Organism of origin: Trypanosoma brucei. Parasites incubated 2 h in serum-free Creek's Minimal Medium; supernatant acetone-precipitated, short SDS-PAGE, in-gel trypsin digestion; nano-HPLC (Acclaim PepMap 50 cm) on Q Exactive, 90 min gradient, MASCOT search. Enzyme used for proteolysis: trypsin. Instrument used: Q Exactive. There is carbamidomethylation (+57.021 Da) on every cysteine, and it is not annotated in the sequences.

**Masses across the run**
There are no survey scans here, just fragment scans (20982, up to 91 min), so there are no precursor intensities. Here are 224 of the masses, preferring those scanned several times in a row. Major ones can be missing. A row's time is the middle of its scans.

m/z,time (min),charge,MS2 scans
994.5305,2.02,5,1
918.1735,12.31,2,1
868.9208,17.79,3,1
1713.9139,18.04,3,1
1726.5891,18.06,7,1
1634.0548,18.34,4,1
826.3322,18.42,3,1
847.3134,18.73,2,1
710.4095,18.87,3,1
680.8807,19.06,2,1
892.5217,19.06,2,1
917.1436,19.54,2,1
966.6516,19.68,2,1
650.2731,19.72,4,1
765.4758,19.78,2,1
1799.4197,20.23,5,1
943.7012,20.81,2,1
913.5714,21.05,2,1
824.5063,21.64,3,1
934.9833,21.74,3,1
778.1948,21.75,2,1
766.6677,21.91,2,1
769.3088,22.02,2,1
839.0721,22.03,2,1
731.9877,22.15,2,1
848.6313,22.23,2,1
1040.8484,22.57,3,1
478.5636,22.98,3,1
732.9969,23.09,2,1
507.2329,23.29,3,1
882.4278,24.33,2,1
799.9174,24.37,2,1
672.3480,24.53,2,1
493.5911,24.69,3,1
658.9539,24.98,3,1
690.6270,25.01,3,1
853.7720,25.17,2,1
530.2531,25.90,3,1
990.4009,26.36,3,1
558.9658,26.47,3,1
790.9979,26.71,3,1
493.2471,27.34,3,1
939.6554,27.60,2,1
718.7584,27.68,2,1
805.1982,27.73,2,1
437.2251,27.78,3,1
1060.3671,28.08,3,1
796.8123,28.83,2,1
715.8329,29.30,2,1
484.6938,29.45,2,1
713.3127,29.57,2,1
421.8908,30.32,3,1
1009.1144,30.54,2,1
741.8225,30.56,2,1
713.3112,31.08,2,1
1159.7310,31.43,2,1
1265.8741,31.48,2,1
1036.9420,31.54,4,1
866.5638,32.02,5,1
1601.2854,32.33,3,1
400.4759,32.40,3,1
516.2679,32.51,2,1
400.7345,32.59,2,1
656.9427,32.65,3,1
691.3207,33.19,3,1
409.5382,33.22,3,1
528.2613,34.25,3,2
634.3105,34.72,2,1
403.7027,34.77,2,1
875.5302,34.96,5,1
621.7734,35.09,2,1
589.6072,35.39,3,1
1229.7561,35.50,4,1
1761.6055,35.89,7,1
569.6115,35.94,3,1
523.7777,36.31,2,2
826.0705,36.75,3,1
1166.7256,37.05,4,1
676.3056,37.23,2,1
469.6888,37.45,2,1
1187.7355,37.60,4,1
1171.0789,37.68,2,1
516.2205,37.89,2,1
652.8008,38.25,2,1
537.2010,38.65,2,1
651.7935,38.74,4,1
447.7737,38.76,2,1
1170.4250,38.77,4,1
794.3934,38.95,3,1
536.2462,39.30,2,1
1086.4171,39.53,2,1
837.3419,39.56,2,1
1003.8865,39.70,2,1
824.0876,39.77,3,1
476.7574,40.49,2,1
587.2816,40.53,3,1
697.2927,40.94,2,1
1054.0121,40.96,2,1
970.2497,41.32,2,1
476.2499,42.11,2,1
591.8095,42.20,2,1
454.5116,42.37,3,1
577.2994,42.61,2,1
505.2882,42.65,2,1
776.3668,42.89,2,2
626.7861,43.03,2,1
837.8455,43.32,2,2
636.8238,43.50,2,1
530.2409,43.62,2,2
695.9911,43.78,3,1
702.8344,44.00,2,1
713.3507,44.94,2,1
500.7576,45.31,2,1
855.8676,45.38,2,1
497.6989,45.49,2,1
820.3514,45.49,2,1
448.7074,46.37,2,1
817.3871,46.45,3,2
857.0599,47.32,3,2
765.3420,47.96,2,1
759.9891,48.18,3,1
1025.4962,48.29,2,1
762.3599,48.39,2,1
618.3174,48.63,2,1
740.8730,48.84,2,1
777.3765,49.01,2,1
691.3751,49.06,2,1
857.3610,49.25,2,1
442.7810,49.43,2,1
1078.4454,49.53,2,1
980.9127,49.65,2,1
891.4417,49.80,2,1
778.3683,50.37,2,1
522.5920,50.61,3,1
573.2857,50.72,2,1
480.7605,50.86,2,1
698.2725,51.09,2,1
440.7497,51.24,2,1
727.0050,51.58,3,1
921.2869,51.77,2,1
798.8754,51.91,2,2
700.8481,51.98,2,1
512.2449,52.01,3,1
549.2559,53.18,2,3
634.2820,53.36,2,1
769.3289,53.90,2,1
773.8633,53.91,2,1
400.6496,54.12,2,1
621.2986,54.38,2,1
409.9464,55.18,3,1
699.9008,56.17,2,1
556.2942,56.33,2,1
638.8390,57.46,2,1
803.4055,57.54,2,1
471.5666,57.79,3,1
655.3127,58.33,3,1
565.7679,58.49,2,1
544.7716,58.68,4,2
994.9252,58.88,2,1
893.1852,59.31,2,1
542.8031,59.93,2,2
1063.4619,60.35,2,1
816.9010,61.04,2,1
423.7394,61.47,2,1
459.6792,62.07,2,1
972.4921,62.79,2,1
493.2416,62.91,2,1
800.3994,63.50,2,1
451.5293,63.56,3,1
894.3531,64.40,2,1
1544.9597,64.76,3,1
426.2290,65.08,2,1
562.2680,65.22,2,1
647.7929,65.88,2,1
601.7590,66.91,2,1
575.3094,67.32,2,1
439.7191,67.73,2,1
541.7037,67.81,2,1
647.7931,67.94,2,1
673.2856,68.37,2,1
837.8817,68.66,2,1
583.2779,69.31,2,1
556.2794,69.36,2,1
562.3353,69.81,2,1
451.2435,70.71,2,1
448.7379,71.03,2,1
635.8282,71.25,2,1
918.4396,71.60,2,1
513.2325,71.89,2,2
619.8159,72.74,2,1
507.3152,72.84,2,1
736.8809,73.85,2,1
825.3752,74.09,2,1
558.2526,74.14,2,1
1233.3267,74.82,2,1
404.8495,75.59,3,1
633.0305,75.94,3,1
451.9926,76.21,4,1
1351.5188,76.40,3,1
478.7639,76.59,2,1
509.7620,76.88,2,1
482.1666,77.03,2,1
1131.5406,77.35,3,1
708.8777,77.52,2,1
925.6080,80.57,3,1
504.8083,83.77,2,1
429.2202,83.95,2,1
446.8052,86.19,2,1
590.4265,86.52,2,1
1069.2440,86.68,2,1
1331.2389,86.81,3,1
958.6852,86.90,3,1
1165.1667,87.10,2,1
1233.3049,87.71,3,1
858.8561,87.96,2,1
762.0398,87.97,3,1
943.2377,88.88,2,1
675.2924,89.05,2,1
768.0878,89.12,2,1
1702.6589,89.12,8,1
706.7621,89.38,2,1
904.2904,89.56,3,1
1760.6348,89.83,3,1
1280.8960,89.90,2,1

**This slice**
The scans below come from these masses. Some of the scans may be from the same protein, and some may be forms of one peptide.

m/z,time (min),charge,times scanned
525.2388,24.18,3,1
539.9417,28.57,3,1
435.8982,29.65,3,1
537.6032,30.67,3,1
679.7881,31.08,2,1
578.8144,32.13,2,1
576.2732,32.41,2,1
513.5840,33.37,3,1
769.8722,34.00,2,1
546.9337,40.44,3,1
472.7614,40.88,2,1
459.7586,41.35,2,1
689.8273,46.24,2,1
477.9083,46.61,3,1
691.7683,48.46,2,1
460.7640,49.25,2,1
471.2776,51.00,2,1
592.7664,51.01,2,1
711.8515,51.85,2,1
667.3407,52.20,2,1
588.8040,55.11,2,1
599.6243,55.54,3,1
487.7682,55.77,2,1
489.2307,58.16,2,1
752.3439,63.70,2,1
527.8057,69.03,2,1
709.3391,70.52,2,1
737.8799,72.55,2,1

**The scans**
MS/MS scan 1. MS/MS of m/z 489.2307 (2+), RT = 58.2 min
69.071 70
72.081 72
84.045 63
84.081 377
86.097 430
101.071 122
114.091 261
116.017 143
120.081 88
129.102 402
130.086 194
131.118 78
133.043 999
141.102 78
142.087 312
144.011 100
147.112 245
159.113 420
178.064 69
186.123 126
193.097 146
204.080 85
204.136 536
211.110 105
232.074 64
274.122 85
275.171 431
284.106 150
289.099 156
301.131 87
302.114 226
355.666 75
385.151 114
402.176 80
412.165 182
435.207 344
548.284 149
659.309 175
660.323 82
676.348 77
What each peak is: 147.112 -> y1 | 204.136 -> y2 | 275.171 -> y3 | 435.207 -> y4 | 548.284 -> y5 | 676.348 -> y6 | 142.087 -> b1 | 302.114 -> b2 | 129.102 -> y1-H2O | 130.086 -> y1-NH3 | 186.123 -> y2-H2O | 659.309 -> y6-NH3 | 284.106 -> b2-H2O | 412.165 -> b3-H2O | 114.091 -> a1 | 274.122 -> a2 | 402.176 -> a3 | 204.080 -> int. CA-CO | 232.074 -> int. CA | 289.099 -> int. CQ | 84.045 -> Q-NH3 immonium | 84.081 -> K-NH3 immonium | 86.097 -> L/I immonium | 101.071 -> Q immonium | 133.043 -> C(cam) immonium
First choice: (fo)-LCQLCAGK
ID confidence: 90%
Source protein: Serotransferrin (TF, Q29443, Bos taurus), a common contaminant

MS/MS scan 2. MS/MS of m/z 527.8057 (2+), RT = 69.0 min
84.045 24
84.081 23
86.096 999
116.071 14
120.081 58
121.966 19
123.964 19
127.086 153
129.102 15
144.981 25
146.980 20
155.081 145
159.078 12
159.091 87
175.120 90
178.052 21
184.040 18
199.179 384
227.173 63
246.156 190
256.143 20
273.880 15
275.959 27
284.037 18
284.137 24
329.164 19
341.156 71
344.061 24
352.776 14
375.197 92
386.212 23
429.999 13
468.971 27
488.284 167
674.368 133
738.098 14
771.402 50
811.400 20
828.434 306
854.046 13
What each peak is: 175.120 -> y1 | 246.156 -> y2 | 375.197 -> y3 | 488.284 -> y4 | 674.368 -> y5 | 771.402 -> y6 | 386.212 -> y6 2+ | 828.434 -> y7 | 227.173 -> b2 | 811.400 -> y7-NH3 | 199.179 -> a2 | 127.086 -> int. GP-CO | 155.081 -> int. GP | 84.045 -> E-H2O immonium | 86.096 -> L/I immonium | 159.091 -> W immonium
First choice: LIGPWLEAR
ID confidence: 99%
Source protein: Clathrin heavy chain (Tb10.70.0830, Q38B01)

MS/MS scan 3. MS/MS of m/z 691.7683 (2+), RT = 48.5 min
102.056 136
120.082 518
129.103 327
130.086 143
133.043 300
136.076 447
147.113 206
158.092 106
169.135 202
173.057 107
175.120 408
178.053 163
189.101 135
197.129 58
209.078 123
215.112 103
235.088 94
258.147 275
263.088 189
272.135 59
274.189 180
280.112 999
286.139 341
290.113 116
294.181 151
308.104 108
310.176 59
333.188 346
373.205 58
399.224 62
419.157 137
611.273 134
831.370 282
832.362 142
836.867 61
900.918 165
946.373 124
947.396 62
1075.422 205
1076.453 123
What each peak is: 175.120 -> y1 | 333.188 -> y3 | 611.273 -> y5 | 831.370 -> y7 | 946.373 -> y8 | 1075.422 -> y9 | 308.104 -> b2 | 158.092 -> y1-NH3 | 133.043 -> a1 | 280.112 -> a2 | 102.056 -> E immonium | 120.082 -> F immonium | 136.076 -> Y immonium
First choice: CFEDGYYDSAR
ID confidence: 99%
Source protein: Clathrin heavy chain (Tb10.70.0830, Q38B01)

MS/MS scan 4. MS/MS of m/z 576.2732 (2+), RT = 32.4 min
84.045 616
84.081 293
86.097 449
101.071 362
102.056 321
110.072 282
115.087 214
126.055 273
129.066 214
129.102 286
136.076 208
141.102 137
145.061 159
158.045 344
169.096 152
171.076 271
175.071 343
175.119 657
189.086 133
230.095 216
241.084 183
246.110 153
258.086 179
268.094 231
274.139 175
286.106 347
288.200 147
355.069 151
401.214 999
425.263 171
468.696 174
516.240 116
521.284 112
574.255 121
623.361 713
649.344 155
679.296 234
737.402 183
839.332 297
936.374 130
What each peak is: 175.119 -> y1 | 288.200 -> y2 | 425.263 -> y3 | 623.361 -> y5 | 737.402 -> y6 | 158.045 -> b1 | 286.106 -> b2 | 268.094 -> b2-H2O | 84.045 -> E-H2O immonium | 86.097 -> L/I immonium | 101.071 -> Q immonium | 102.056 -> E immonium | 110.072 -> H immonium
First choice: (fo)-EQENPTHLR
ID confidence: 85%
Alternative assignments: something else (15%)
Source protein: pyridoxal kinase (Tb06.5F5.240, D6XI07)

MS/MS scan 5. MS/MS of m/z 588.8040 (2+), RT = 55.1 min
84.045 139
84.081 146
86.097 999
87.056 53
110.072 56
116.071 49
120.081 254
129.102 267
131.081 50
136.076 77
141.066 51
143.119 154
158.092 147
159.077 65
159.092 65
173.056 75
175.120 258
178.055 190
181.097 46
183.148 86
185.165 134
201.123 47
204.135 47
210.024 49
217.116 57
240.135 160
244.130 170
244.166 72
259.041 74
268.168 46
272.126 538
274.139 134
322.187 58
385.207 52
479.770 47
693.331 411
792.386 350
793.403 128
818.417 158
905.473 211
What each peak is: 175.120 -> y1 | 322.187 -> y2 | 693.331 -> y6 | 792.386 -> y7 | 905.473 -> y8 | 173.056 -> b2 | 272.126 -> b3 | 385.207 -> b4 | 158.092 -> y1-NH3 | 244.130 -> a3 | 84.045 -> E-H2O immonium | 86.097 -> L/I immonium | 120.081 -> F immonium
First choice: DGVIVGQGEFR
ID confidence: 99%
Source protein: MORN repeat-containing protein 1 (Tb06.26G9.330, Q587D3)

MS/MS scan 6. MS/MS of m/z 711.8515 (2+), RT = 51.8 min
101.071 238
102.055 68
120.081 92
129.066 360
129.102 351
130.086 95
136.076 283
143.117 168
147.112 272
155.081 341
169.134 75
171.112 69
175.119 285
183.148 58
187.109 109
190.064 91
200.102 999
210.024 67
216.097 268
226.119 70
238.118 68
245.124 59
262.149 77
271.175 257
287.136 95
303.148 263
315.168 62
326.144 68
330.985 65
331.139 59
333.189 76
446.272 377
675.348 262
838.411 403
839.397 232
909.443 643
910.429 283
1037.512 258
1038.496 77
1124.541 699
What each peak is: 175.119 -> y1 | 262.149 -> y2 | 333.189 -> y3 | 446.272 -> y4 | 675.348 -> y6 | 838.411 -> y7 | 909.443 -> y8 | 1037.512 -> y9 | 1124.541 -> y10 | 129.066 -> b2 | 200.102 -> b3 | 245.124 -> y2-NH3 | 101.071 -> a2 | 143.117 -> int. AV-CO | 171.112 -> int. AV | 187.109 -> int. VS | 216.097 -> int. SQ | 287.136 -> int. SQA | 315.168 -> int. VSQ | 136.076 -> Y immonium
First choice: AGAVSQAYNDLASR
ID confidence: 99%
Source protein: 60S ribosomal protein L18a (Tb10.70.3510, Q382C4)

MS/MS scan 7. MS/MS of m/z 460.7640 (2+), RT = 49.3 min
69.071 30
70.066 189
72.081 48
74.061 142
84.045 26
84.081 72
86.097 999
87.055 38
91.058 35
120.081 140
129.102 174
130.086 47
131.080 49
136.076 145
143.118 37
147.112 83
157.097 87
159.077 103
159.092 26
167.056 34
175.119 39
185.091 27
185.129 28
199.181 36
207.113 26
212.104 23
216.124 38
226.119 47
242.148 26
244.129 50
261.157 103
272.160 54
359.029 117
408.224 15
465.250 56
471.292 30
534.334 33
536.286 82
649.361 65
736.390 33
What each peak is: 147.112 -> y1 | 261.157 -> y2 | 408.224 -> y3 | 465.250 -> y4 | 536.286 -> y5 | 649.361 -> y6 | 159.077 -> b2 | 272.160 -> b3 | 129.102 -> y1-H2O | 130.086 -> y1-NH3 | 244.129 -> y2-NH3 | 74.061 -> a1 | 131.080 -> a2 | 185.129 -> int. IA | 242.148 -> int. IAG | 84.081 -> K-NH3 immonium | 86.097 -> L/I immonium | 87.055 -> N immonium | 120.081 -> F immonium
First choice: TGIIAGFNK
ID confidence: 99%
Source protein: Ribosomal protein L36, putative (Tb09.244.2725, Q38CY6)

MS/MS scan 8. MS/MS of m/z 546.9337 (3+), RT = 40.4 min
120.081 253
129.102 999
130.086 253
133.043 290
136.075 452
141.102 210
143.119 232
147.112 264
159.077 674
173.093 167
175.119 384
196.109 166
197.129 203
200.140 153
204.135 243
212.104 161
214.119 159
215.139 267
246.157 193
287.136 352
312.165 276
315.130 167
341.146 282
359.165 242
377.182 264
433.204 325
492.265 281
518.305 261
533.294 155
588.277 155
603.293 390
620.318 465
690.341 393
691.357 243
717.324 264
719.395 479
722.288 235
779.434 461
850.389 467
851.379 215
What each peak is: 147.112 -> y1 | 518.305 -> y4 | 690.341 -> y6 | 850.389 -> y7 | 603.293 -> y10 2+ | 136.075 -> b2 2+ | 130.086 -> y1-NH3 | 129.102 -> a1 | 133.043 -> C(cam) immonium
First choice: (fo)-KNYELLCGDNTRK
ID confidence: 35%
Alternative assignments: K(fo)NYELLCGDNTRK (5%); something else (60%)
The site of the modification is ambiguous.
Source protein: Serotransferrin (TF, Q29443, Bos taurus), a common contaminant, if the peptide is right

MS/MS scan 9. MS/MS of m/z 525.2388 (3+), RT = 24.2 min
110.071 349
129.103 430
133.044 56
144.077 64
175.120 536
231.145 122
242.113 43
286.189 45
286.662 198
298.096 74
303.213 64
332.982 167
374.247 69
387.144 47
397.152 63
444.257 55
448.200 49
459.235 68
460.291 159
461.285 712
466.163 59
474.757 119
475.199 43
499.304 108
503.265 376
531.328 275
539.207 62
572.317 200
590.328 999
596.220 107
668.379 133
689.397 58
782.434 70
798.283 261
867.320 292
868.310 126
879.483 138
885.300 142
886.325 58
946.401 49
What each peak is: 175.120 -> y1 | 303.213 -> y2 | 374.247 -> y3 | 461.285 -> y4 | 231.145 -> y4 2+ | 590.328 -> y5 | 689.397 -> y6 | 242.113 -> b2 | 539.207 -> b4 | 596.220 -> b5 | 798.283 -> b7 | 885.300 -> b8 | 286.189 -> y2-NH3 | 444.257 -> y4-NH3 | 572.317 -> y5-H2O | 286.662 -> y5-H2O 2+ | 867.320 -> b8-H2O | 298.096 -> int. CH | 110.071 -> H immonium | 133.044 -> C(cam) immonium
First choice: (fo)-NVCHGSDSVESAKR
ID confidence: 90%
Source protein: Nucleoside diphosphate kinase (Tb11.01.7800, Q381H3)

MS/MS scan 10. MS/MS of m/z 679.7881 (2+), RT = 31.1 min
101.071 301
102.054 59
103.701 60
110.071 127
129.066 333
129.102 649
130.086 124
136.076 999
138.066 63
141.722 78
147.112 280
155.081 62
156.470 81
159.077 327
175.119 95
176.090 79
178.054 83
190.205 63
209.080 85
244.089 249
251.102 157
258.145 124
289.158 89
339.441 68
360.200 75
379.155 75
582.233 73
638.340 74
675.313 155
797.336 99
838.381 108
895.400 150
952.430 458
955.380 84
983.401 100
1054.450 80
What each peak is: 175.119 -> y1 | 289.158 -> y3 | 360.200 -> y4 | 675.313 -> y7 | 838.381 -> y8 | 895.400 -> y9 | 952.430 -> y10 | 129.066 -> b2 | 244.089 -> b3 | 101.071 -> a2 | 159.077 -> int. SA | 136.076 -> Y immonium
First choice: GADYGGYNNSAGGR
ID confidence: 99%
Source protein: Splicing factor TSR1 (Tb08.12O16.540, Q57YE1)

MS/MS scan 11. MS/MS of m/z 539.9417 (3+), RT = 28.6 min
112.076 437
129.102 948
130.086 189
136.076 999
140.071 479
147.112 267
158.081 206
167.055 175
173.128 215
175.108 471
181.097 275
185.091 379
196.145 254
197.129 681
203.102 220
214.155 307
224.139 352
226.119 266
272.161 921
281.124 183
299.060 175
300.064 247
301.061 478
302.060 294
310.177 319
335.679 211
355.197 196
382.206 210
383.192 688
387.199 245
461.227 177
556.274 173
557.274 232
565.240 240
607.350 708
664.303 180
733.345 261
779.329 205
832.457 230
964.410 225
What each peak is: 147.112 -> y1 | 310.177 -> y2 | 607.350 -> y5 | 832.457 -> y7 | 129.102 -> y1-H2O | 130.086 -> y1-NH3 | 203.102 -> a2 | 556.274 -> int. PSEKN | 136.076 -> Y immonium
First choice: ETPSEKNPQPTVYK
ID confidence: 90%
Source protein: 60S ribosomal protein L18a (Tb10.70.3510, Q382C4)

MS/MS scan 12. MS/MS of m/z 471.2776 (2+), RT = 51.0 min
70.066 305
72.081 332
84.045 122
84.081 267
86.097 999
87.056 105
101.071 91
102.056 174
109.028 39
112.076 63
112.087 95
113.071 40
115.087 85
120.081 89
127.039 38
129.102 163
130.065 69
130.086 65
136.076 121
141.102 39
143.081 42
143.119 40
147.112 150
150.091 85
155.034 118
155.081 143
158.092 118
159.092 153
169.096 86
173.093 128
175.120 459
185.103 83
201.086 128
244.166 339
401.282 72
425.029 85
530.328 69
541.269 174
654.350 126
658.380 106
What each peak is: 175.120 -> y1 | 401.282 -> y3 | 530.328 -> y4 | 658.380 -> y5 | 185.103 -> b1 | 541.269 -> b4 | 654.350 -> b5 | 158.092 -> y1-NH3 | 72.081 -> V immonium | 84.045 -> E-H2O immonium | 86.097 -> L/I immonium | 101.071 -> Q immonium | 102.056 -> E immonium | 112.087 -> R-NH3 immonium
First choice: (fo)-RVQELLR
ID confidence: 75%
Alternative assignments: something else (25%)
Source protein: Ribosomal protein L36, putative (Tb09.244.2725, Q38CY6), if the peptide is right

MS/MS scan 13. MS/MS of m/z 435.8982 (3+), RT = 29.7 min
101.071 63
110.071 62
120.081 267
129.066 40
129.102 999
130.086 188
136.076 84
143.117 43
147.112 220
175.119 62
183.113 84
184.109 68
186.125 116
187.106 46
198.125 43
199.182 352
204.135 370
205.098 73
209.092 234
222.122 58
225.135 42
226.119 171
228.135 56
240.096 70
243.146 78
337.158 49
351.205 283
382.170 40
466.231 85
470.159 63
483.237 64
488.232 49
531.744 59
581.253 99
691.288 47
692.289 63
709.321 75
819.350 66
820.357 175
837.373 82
What each peak is: 147.112 -> y1 | 204.135 -> y2 | 351.205 -> y3 | 466.231 -> y4 | 581.253 -> y5 | 709.321 -> y6 | 837.373 -> y7 | 483.237 -> y8 2+ | 129.102 -> y1-H2O | 130.086 -> y1-NH3 | 186.125 -> y2-H2O | 187.106 -> y2-NH3 | 692.289 -> y6-NH3 | 819.350 -> y7-H2O | 820.357 -> y7-NH3 | 531.744 -> y9-NH3 2+ | 199.182 -> a2 | 205.098 -> int. FG | 228.135 -> int. LN | 243.146 -> int. NK | 101.071 -> Q immonium | 120.081 -> F immonium
First choice: ILNKQQDDFGK
ID confidence: 99%
Source protein: Serotransferrin (TF, Q29443, Bos taurus), a common contaminant

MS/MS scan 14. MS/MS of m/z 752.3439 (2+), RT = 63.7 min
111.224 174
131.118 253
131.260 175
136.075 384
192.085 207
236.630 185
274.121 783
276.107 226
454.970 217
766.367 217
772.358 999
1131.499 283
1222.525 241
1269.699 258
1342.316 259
What each peak is: 772.358 -> y7 | 1131.499 -> y10 | 274.121 -> b2
First choice: LCVPFDPNAEEGR
ID confidence: 90%
Source protein: T-complex protein 1 subunit eta (Tb09.211.2570, Q38DP9)

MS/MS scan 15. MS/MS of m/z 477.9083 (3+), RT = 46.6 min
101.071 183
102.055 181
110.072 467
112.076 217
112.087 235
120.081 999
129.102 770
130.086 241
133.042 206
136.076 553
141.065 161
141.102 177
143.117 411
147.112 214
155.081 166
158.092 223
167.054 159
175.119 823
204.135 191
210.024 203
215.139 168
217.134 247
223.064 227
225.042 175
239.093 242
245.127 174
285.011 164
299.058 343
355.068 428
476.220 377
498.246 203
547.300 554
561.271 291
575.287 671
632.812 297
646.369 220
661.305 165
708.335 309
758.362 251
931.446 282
What each peak is: 175.119 -> y1 | 498.246 -> y4 | 661.305 -> y5 | 758.362 -> y6 | 476.220 -> b4 | 575.287 -> b5 | 158.092 -> y1-NH3 | 547.300 -> a5 | 102.055 -> E immonium | 110.072 -> H immonium | 112.087 -> R-NH3 immonium | 120.081 -> F immonium | 136.076 -> Y immonium
First choice: (fo)-RFSGVVPYHEGR
ID confidence: 85%
Alternative assignments: something else (15%)
Source protein: pyridoxal kinase (Tb06.5F5.240, D6XI07)

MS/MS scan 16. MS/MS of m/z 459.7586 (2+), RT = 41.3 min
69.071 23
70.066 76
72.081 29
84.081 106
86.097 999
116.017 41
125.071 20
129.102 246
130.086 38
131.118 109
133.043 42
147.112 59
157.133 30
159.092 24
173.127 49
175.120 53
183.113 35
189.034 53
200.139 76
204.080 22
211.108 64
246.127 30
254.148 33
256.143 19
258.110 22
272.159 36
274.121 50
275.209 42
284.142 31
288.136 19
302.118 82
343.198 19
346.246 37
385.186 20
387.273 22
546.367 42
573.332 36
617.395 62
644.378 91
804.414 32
What each peak is: 147.112 -> y1 | 275.209 -> y2 | 346.246 -> y3 | 546.367 -> y5 | 617.395 -> y6 | 189.034 -> b1 | 302.118 -> b2 | 129.102 -> y1-H2O | 130.086 -> y1-NH3 | 274.121 -> a2 | 200.139 -> int. AK | 343.198 -> int. ASIA | 84.081 -> K-NH3 immonium | 86.097 -> L/I immonium | 133.043 -> C(cam) immonium
First choice: (fo)-CLASIAKK
ID confidence: 90%
Source protein: Serotransferrin (TF, Q29443, Bos taurus), a common contaminant

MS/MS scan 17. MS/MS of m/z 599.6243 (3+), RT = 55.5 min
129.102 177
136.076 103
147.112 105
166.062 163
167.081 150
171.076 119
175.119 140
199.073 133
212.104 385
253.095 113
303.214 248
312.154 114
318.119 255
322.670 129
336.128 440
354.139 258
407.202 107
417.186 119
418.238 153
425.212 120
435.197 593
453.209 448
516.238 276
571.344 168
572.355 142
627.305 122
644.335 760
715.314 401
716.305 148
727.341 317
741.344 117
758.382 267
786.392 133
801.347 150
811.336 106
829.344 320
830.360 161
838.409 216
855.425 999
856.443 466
What each peak is: 147.112 -> y1 | 303.214 -> y2 | 418.238 -> y3 | 644.335 -> y5 | 322.670 -> y5 2+ | 758.382 -> y6 | 855.425 -> y7 | 166.062 -> b1 | 253.095 -> b2 | 354.139 -> b3 | 453.209 -> b4 | 715.314 -> b6 | 829.344 -> b7 | 129.102 -> y1-H2O | 627.305 -> y5-NH3 | 741.344 -> y6-NH3 | 838.409 -> y7-NH3 | 336.128 -> b3-H2O | 435.197 -> b4-H2O | 811.336 -> b7-H2O | 425.212 -> a4 | 801.347 -> a7 | 212.104 -> int. PN
First choice: (fo)-HSTVFDNLPNPEDRK
ID confidence: 90%
Source protein: Serotransferrin (TF, Q29443, Bos taurus), a common contaminant

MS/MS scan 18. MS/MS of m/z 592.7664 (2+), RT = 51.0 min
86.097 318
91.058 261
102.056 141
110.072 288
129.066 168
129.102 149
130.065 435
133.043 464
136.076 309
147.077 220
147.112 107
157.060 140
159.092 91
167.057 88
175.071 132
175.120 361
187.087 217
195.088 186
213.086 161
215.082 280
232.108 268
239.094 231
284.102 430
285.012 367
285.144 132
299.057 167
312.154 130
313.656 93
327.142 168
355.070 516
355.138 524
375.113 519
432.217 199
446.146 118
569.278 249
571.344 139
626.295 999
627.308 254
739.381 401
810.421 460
What each peak is: 175.120 -> y1 | 432.217 -> y3 | 569.278 -> y4 | 285.144 -> y4 2+ | 626.295 -> y5 | 313.656 -> y5 2+ | 739.381 -> y6 | 810.421 -> y7 | 215.082 -> b1 | 375.113 -> b2 | 446.146 -> b3 | 187.087 -> a1 | 195.088 -> int. GH | 86.097 -> L/I immonium | 102.056 -> E immonium | 110.072 -> H immonium | 133.043 -> C(cam) immonium | 159.092 -> W immonium
First choice: (fo)-WCAIGHQER
ID confidence: 90%
Source protein: Serotransferrin (TF, Q29443, Bos taurus), a common contaminant

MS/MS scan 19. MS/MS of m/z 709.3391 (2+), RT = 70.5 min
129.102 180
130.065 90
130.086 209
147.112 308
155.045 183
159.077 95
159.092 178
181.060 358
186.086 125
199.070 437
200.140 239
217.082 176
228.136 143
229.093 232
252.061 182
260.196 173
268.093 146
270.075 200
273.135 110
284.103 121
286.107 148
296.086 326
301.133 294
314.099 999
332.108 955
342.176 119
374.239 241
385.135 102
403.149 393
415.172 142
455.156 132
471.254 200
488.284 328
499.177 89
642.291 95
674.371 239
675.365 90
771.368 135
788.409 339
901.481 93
What each peak is: 147.112 -> y1 | 260.196 -> y2 | 374.239 -> y3 | 488.284 -> y4 | 674.371 -> y5 | 788.409 -> y6 | 901.481 -> y7 | 217.082 -> b2 | 332.108 -> b3 | 403.149 -> b4 | 129.102 -> y1-H2O | 130.086 -> y1-NH3 | 471.254 -> y4-NH3 | 771.368 -> y6-NH3 | 199.070 -> b2-H2O | 314.099 -> b3-H2O | 385.135 -> b4-H2O | 499.177 -> b5-H2O | 186.086 -> int. AN | 200.140 -> int. NI-CO | 228.136 -> int. NI | 229.093 -> int. NN | 342.176 -> int. NIN | 415.172 -> int. NWN | 159.092 -> W immonium
First choice: (fo)-TSDANINWNNLK
ID confidence: 90%
Source protein: Serotransferrin (TF, Q29443, Bos taurus), a common contaminant

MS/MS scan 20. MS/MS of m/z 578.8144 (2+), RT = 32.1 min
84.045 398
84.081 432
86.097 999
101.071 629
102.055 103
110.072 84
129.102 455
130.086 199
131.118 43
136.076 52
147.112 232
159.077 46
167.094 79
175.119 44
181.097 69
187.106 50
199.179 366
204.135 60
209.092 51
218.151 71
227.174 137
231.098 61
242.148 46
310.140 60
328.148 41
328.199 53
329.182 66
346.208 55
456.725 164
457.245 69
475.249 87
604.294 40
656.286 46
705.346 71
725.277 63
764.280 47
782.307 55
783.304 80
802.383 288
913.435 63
What each peak is: 147.112 -> y1 | 218.151 -> y2 | 346.208 -> y3 | 475.249 -> y4 | 604.294 -> y5 | 705.346 -> y6 | 802.383 -> y7 | 227.174 -> b2 | 129.102 -> y1-H2O | 130.086 -> y1-NH3 | 328.199 -> y3-H2O | 329.182 -> y3-NH3 | 457.245 -> y4-H2O | 913.435 -> y8-NH3 | 456.725 -> y8-H2O 2+ | 199.179 -> a2 | 231.098 -> int. TE | 242.148 -> int. LQ | 310.140 -> int. PTE-H2O | 328.148 -> int. PTE | 656.286 -> int. PTEEQA | 84.045 -> E-H2O immonium | 84.081 -> K-NH3 immonium | 86.097 -> L/I immonium | 101.071 -> Q immonium | 102.055 -> E immonium
First choice: LLQPTEEQAK
ID confidence: 99%
Source protein: Nucleoside diphosphate kinase (Tb11.01.7800, Q381H3)

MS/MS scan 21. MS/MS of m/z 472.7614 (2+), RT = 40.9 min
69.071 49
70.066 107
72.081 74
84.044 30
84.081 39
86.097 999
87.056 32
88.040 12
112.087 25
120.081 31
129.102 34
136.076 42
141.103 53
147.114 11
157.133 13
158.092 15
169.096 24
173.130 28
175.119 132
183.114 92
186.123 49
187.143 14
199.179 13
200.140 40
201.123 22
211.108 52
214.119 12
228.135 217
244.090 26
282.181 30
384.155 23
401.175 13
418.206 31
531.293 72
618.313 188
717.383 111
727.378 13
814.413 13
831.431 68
What each peak is: 175.119 -> y1 | 418.206 -> y3 | 531.293 -> y4 | 618.313 -> y5 | 717.383 -> y6 | 831.431 -> y7 | 228.135 -> b2 | 158.092 -> y1-NH3 | 401.175 -> y3-NH3 | 814.413 -> y7-NH3 | 211.108 -> b2-NH3 | 200.140 -> a2 | 173.130 -> int. SL-CO | 183.114 -> int. SL-H2O | 186.123 -> int. NV-CO | 201.123 -> int. SL | 214.119 -> int. NV | 72.081 -> V immonium | 84.044 -> E-H2O immonium | 86.097 -> L/I immonium | 87.056 -> N immonium | 112.087 -> R-NH3 immonium
First choice: INVSLNER
ID confidence: 99%
Source protein: a variant or close relative of Dihydrolipoyl dehydrogenase (Q04933)

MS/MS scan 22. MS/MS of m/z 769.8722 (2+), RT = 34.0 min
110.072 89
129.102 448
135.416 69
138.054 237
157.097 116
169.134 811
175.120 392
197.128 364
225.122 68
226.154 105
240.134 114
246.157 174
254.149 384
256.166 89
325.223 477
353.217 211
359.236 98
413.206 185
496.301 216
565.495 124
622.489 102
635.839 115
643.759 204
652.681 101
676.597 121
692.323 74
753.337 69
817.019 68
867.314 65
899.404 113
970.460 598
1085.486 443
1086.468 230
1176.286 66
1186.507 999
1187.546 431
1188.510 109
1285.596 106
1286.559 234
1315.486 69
What each peak is: 175.120 -> y1 | 246.157 -> y2 | 359.236 -> y3 | 496.301 -> y4 | 899.404 -> y7 | 970.460 -> y8 | 1085.486 -> y9 | 1186.507 -> y10 | 1285.596 -> y11 | 157.097 -> b1 | 254.149 -> b2 | 353.217 -> b3 | 753.337 -> y6-NH3 | 129.102 -> a1 | 226.154 -> a2 | 325.223 -> a3 | 169.134 -> int. PV-CO | 197.128 -> int. PV | 413.206 -> int. PVTD | 110.072 -> H immonium
First choice: (fo)-KPVTDAENCHLAR
ID confidence: 45%
Alternative assignments: K(fo)PVTDAENCHLAR (15%); something else (40%)
The site of the modification is ambiguous.
Source protein: Serotransferrin (TF, Q29443, Bos taurus), a common contaminant, if the peptide is right

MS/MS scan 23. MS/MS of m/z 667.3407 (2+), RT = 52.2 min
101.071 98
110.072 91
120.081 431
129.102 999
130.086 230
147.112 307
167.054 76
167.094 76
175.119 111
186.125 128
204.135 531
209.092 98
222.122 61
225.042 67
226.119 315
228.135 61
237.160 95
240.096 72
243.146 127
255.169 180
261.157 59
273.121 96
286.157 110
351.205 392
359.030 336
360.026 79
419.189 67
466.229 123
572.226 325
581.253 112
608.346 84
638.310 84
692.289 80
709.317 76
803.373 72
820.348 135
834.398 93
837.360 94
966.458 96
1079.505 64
Relative to scan 13, the neutral mass is about 27.99 Da heavier. The peaks in common include that scan's y1, y2, y3, y4, y5, y6 and y7.
What each peak is: 147.112 -> y1 | 204.135 -> y2 | 351.205 -> y3 | 466.229 -> y4 | 581.253 -> y5 | 709.317 -> y6 | 837.360 -> y7 | 419.189 -> y7 2+ | 1079.505 -> y9 | 255.169 -> b2 | 129.102 -> y1-H2O | 130.086 -> y1-NH3 | 186.125 -> y2-H2O | 692.289 -> y6-NH3 | 820.348 -> y7-NH3 | 237.160 -> b2-H2O | 608.346 -> b5-NH3 | 966.458 -> b8-NH3 | 228.135 -> int. LN | 243.146 -> int. NK | 101.071 -> Q immonium | 120.081 -> F immonium
First choice: (fo)-ILNKQQDDFGK
ID confidence: 90%
Source protein: Serotransferrin (TF, Q29443, Bos taurus), a common contaminant

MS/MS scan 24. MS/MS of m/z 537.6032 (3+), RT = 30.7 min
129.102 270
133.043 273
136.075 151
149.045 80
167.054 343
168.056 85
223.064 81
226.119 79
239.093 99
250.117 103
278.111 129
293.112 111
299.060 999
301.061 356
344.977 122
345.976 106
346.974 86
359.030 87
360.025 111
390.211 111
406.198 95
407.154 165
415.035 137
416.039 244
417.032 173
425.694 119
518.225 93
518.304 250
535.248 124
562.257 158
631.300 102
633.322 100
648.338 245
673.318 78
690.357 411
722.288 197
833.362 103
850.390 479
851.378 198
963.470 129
What each peak is: 518.304 -> y4 | 633.322 -> y5 | 690.357 -> y6 | 850.390 -> y7 | 425.694 -> y7 2+ | 963.470 -> y8 | 535.248 -> b4 | 648.338 -> b5 | 129.102 -> y1-H2O | 673.318 -> y6-NH3 | 833.362 -> y7-NH3 | 226.119 -> b2-NH3 | 518.225 -> b4-NH3 | 631.300 -> b5-NH3 | 406.198 -> int. YEL | 407.154 -> int. NYE | 133.043 -> C(cam) immonium | 136.075 -> Y immonium
First choice: KNYELLCGDNTRK
ID confidence: 99%
Source protein: Serotransferrin (TF, Q29443, Bos taurus), a common contaminant

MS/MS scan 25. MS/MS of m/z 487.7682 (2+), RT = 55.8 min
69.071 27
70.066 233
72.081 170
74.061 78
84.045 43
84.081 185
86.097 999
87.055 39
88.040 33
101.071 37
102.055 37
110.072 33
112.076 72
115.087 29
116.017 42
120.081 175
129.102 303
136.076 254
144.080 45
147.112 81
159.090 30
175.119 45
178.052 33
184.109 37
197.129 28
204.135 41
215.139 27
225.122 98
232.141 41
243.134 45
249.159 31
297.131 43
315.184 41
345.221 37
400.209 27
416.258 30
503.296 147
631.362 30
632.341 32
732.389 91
What each peak is: 175.119 -> y1 | 232.141 -> y2 | 345.221 -> y3 | 416.258 -> y4 | 503.296 -> y5 | 631.362 -> y6 | 732.389 -> y7 | 243.134 -> b2 | 225.122 -> b2-H2O | 102.055 -> a1 | 215.139 -> a2 | 74.061 -> T immonium | 84.045 -> Q-NH3 immonium | 86.097 -> L/I immonium | 101.071 -> Q immonium
First choice: (ac)-SITQSALGR
ID confidence: 99%
Source protein: NTF2 domain-containing protein (Tb10.70.5500, Q38C20)

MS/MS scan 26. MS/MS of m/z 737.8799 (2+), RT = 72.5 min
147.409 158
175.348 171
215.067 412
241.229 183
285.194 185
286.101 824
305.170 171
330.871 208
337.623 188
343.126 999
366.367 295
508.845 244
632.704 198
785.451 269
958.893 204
What each peak is: 785.451 -> y7 | 215.067 -> b2 | 286.101 -> b3 | 343.126 -> b4
First choice: (fo)-GEAGFVTPNTLNVK
ID confidence: 40%
Alternative assignments: something else (60%)
Source protein: Dihydrolipoyl dehydrogenase (Q04933), if the peptide is right

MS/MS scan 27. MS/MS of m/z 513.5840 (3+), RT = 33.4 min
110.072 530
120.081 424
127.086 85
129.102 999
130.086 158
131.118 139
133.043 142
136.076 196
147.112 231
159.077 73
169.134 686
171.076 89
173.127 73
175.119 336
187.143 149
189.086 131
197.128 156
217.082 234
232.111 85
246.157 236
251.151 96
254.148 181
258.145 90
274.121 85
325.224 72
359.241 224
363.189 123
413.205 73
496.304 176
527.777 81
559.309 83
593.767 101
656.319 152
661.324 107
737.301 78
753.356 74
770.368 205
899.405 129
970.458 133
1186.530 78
What each peak is: 175.119 -> y1 | 246.157 -> y2 | 359.241 -> y3 | 496.304 -> y4 | 656.319 -> y5 | 770.368 -> y6 | 899.405 -> y7 | 970.458 -> y8 | 1186.530 -> y10 | 593.767 -> y10 2+ | 254.148 -> b2 | 753.356 -> y6-NH3 | 129.102 -> a1 | 325.224 -> a3 | 169.134 -> int. PV-CO | 189.086 -> int. TD-CO | 197.128 -> int. PV | 217.082 -> int. TD | 251.151 -> int. HL | 413.205 -> int. PVTD | 110.072 -> H immonium | 133.043 -> C(cam) immonium
First choice: (fo)-KPVTDAENCHLAR
ID confidence: 25%
Alternative assignments: K(fo)PVTDAENCHLAR (5%); something else (70%)
The site of the modification is ambiguous.
Source protein: Serotransferrin (TF, Q29443, Bos taurus), a common contaminant, if the peptide is right

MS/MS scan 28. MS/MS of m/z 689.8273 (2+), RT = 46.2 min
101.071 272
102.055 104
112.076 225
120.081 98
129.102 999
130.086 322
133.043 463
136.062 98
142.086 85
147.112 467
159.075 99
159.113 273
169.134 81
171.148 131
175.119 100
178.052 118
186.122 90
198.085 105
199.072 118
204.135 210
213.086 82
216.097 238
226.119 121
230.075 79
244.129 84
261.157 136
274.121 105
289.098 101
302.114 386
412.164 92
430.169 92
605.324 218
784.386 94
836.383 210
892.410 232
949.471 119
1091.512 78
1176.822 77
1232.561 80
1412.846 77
Compared with scan 1, this peptide measures about 401.19 Da heavier. Recurring here: that scan's b1, b2 and y1. Shifted by that mass: that scan's y2 to 605.324 (y6 here), y4 to 836.383 (y8 here), y5 to 949.471 (y9 here).
What each peak is: 147.112 -> y1 | 605.324 -> y6 | 836.383 -> y8 | 949.471 -> y9 | 142.086 -> b1 | 302.114 -> b2 | 430.169 -> b3 | 1232.561 -> b11 | 129.102 -> y1-H2O | 130.086 -> y1-NH3 | 244.129 -> y2-H2O | 412.164 -> b3-H2O | 274.121 -> a2 | 101.071 -> Q immonium | 133.043 -> C(cam) immonium
First choice: (fo)-LCQLCAGKGTDK
ID confidence: 85%
Alternative assignments: something else (15%)
Source protein: Serotransferrin (TF, Q29443, Bos taurus), a common contaminant

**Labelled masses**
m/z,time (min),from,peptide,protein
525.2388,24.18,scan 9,(fo)-NVCHGSDSVESAKR,Nucleoside diphosphate kinase (Q381H3)
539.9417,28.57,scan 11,ETPSEKNPQPTVYK,60S ribosomal protein L18a (Q382C4)
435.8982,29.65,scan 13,ILNKQQDDFGK,"TF of Bos taurus, a contaminant"
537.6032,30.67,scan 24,KNYELLCGDNTRK,"TF of Bos taurus, a contaminant"
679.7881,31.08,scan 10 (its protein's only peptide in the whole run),GADYGGYNNSAGGR,Tb08.12O16.540 (rests on one peptide)
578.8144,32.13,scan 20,LLQPTEEQAK,Nucleoside diphosphate kinase (Q381H3)
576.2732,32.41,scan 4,(fo)-EQENPTHLR,Tb06.5F5.240
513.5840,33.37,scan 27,(fo)-KPVTDAENCHLAR (only a guess),"TF of Bos taurus, a contaminant, if the peptide is right"
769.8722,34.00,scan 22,(fo)-KPVTDAENCHLAR (only a guess),"TF of Bos taurus, a contaminant, if the peptide is right"
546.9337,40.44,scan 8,(fo)-KNYELLCGDNTRK (only a guess),"TF of Bos taurus, a contaminant, if the peptide is right"
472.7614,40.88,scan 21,INVSLNER,a variant or close relative of Dihydrolipoyl dehydrogenase (Q04933)
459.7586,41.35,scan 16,(fo)-CLASIAKK,"TF of Bos taurus, a contaminant"
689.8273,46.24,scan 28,(fo)-LCQLCAGKGTDK,"TF of Bos taurus, a contaminant"
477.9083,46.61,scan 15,(fo)-RFSGVVPYHEGR,Tb06.5F5.240
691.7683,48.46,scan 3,CFEDGYYDSAR,Clathrin heavy chain (Q38B01)
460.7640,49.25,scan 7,TGIIAGFNK,"Ribosomal protein L36, putative (Q38CY6)"
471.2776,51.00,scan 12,(fo)-RVQELLR (uncertain),"Ribosomal protein L36, putative (Q38CY6), if the peptide is right"
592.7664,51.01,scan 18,(fo)-WCAIGHQER,"TF of Bos taurus, a contaminant"
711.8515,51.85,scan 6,AGAVSQAYNDLASR,60S ribosomal protein L18a (Q382C4)
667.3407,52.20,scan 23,(fo)-ILNKQQDDFGK,"TF of Bos taurus, a contaminant"
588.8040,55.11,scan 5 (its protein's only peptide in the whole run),DGVIVGQGEFR,Tb06.26G9.330 (rests on one peptide)
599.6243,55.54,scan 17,(fo)-HSTVFDNLPNPEDRK,"TF of Bos taurus, a contaminant"
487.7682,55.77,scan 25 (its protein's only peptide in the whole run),(ac)-SITQSALGR,NTF2 domain-containing protein (Q38C20) (rests on one peptide)
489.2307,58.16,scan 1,(fo)-LCQLCAGK,"TF of Bos taurus, a contaminant"
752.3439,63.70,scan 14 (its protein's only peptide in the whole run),LCVPFDPNAEEGR,T-complex protein 1 subunit eta (Q38DP9) (rests on one peptide)
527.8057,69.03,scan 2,LIGPWLEAR,Clathrin heavy chain (Q38B01)
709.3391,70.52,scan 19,(fo)-TSDANINWNNLK,"TF of Bos taurus, a contaminant"
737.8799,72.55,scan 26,(fo)-GEAGFVTPNTLNVK (only a guess),"Dihydrolipoyl dehydrogenase (Q04933), if the peptide is right"

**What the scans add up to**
- Scans 1, 13, 16, 17, 18, 19, 23, 24 and 28: 8 peptides of Serotransferrin (TF, Q29443, Bos taurus), a common contaminant. These scans cover residues 188-199, 230-256, 366-374, 457-468, 626-636 and 663-670 of its 704 residues. Scans 8, 22 and 27 may belong here too.
- Scans 2 and 3: 2 peptides of Clathrin heavy chain (Tb10.70.0830, Q38B01). These scans cover residues 872-880 and 1221-1231 of its 1703 residues.
- Scans 4 and 15: 2 peptides of pyridoxal kinase (Tb06.5F5.240, D6XI07). These scans cover residues 189-197 and 212-223 of its 300 residues.
- Scans 6 and 11: 2 peptides of 60S ribosomal protein L18a (Tb10.70.3510, Q382C4). These scans cover residues 15-28 and 102-115 of its 179 residues.
- Scans 9 and 20: 2 peptides of Nucleoside diphosphate kinase (Tb11.01.7800, Q381H3). These scans cover residues 39-48 and 114-127 of its 153 residues.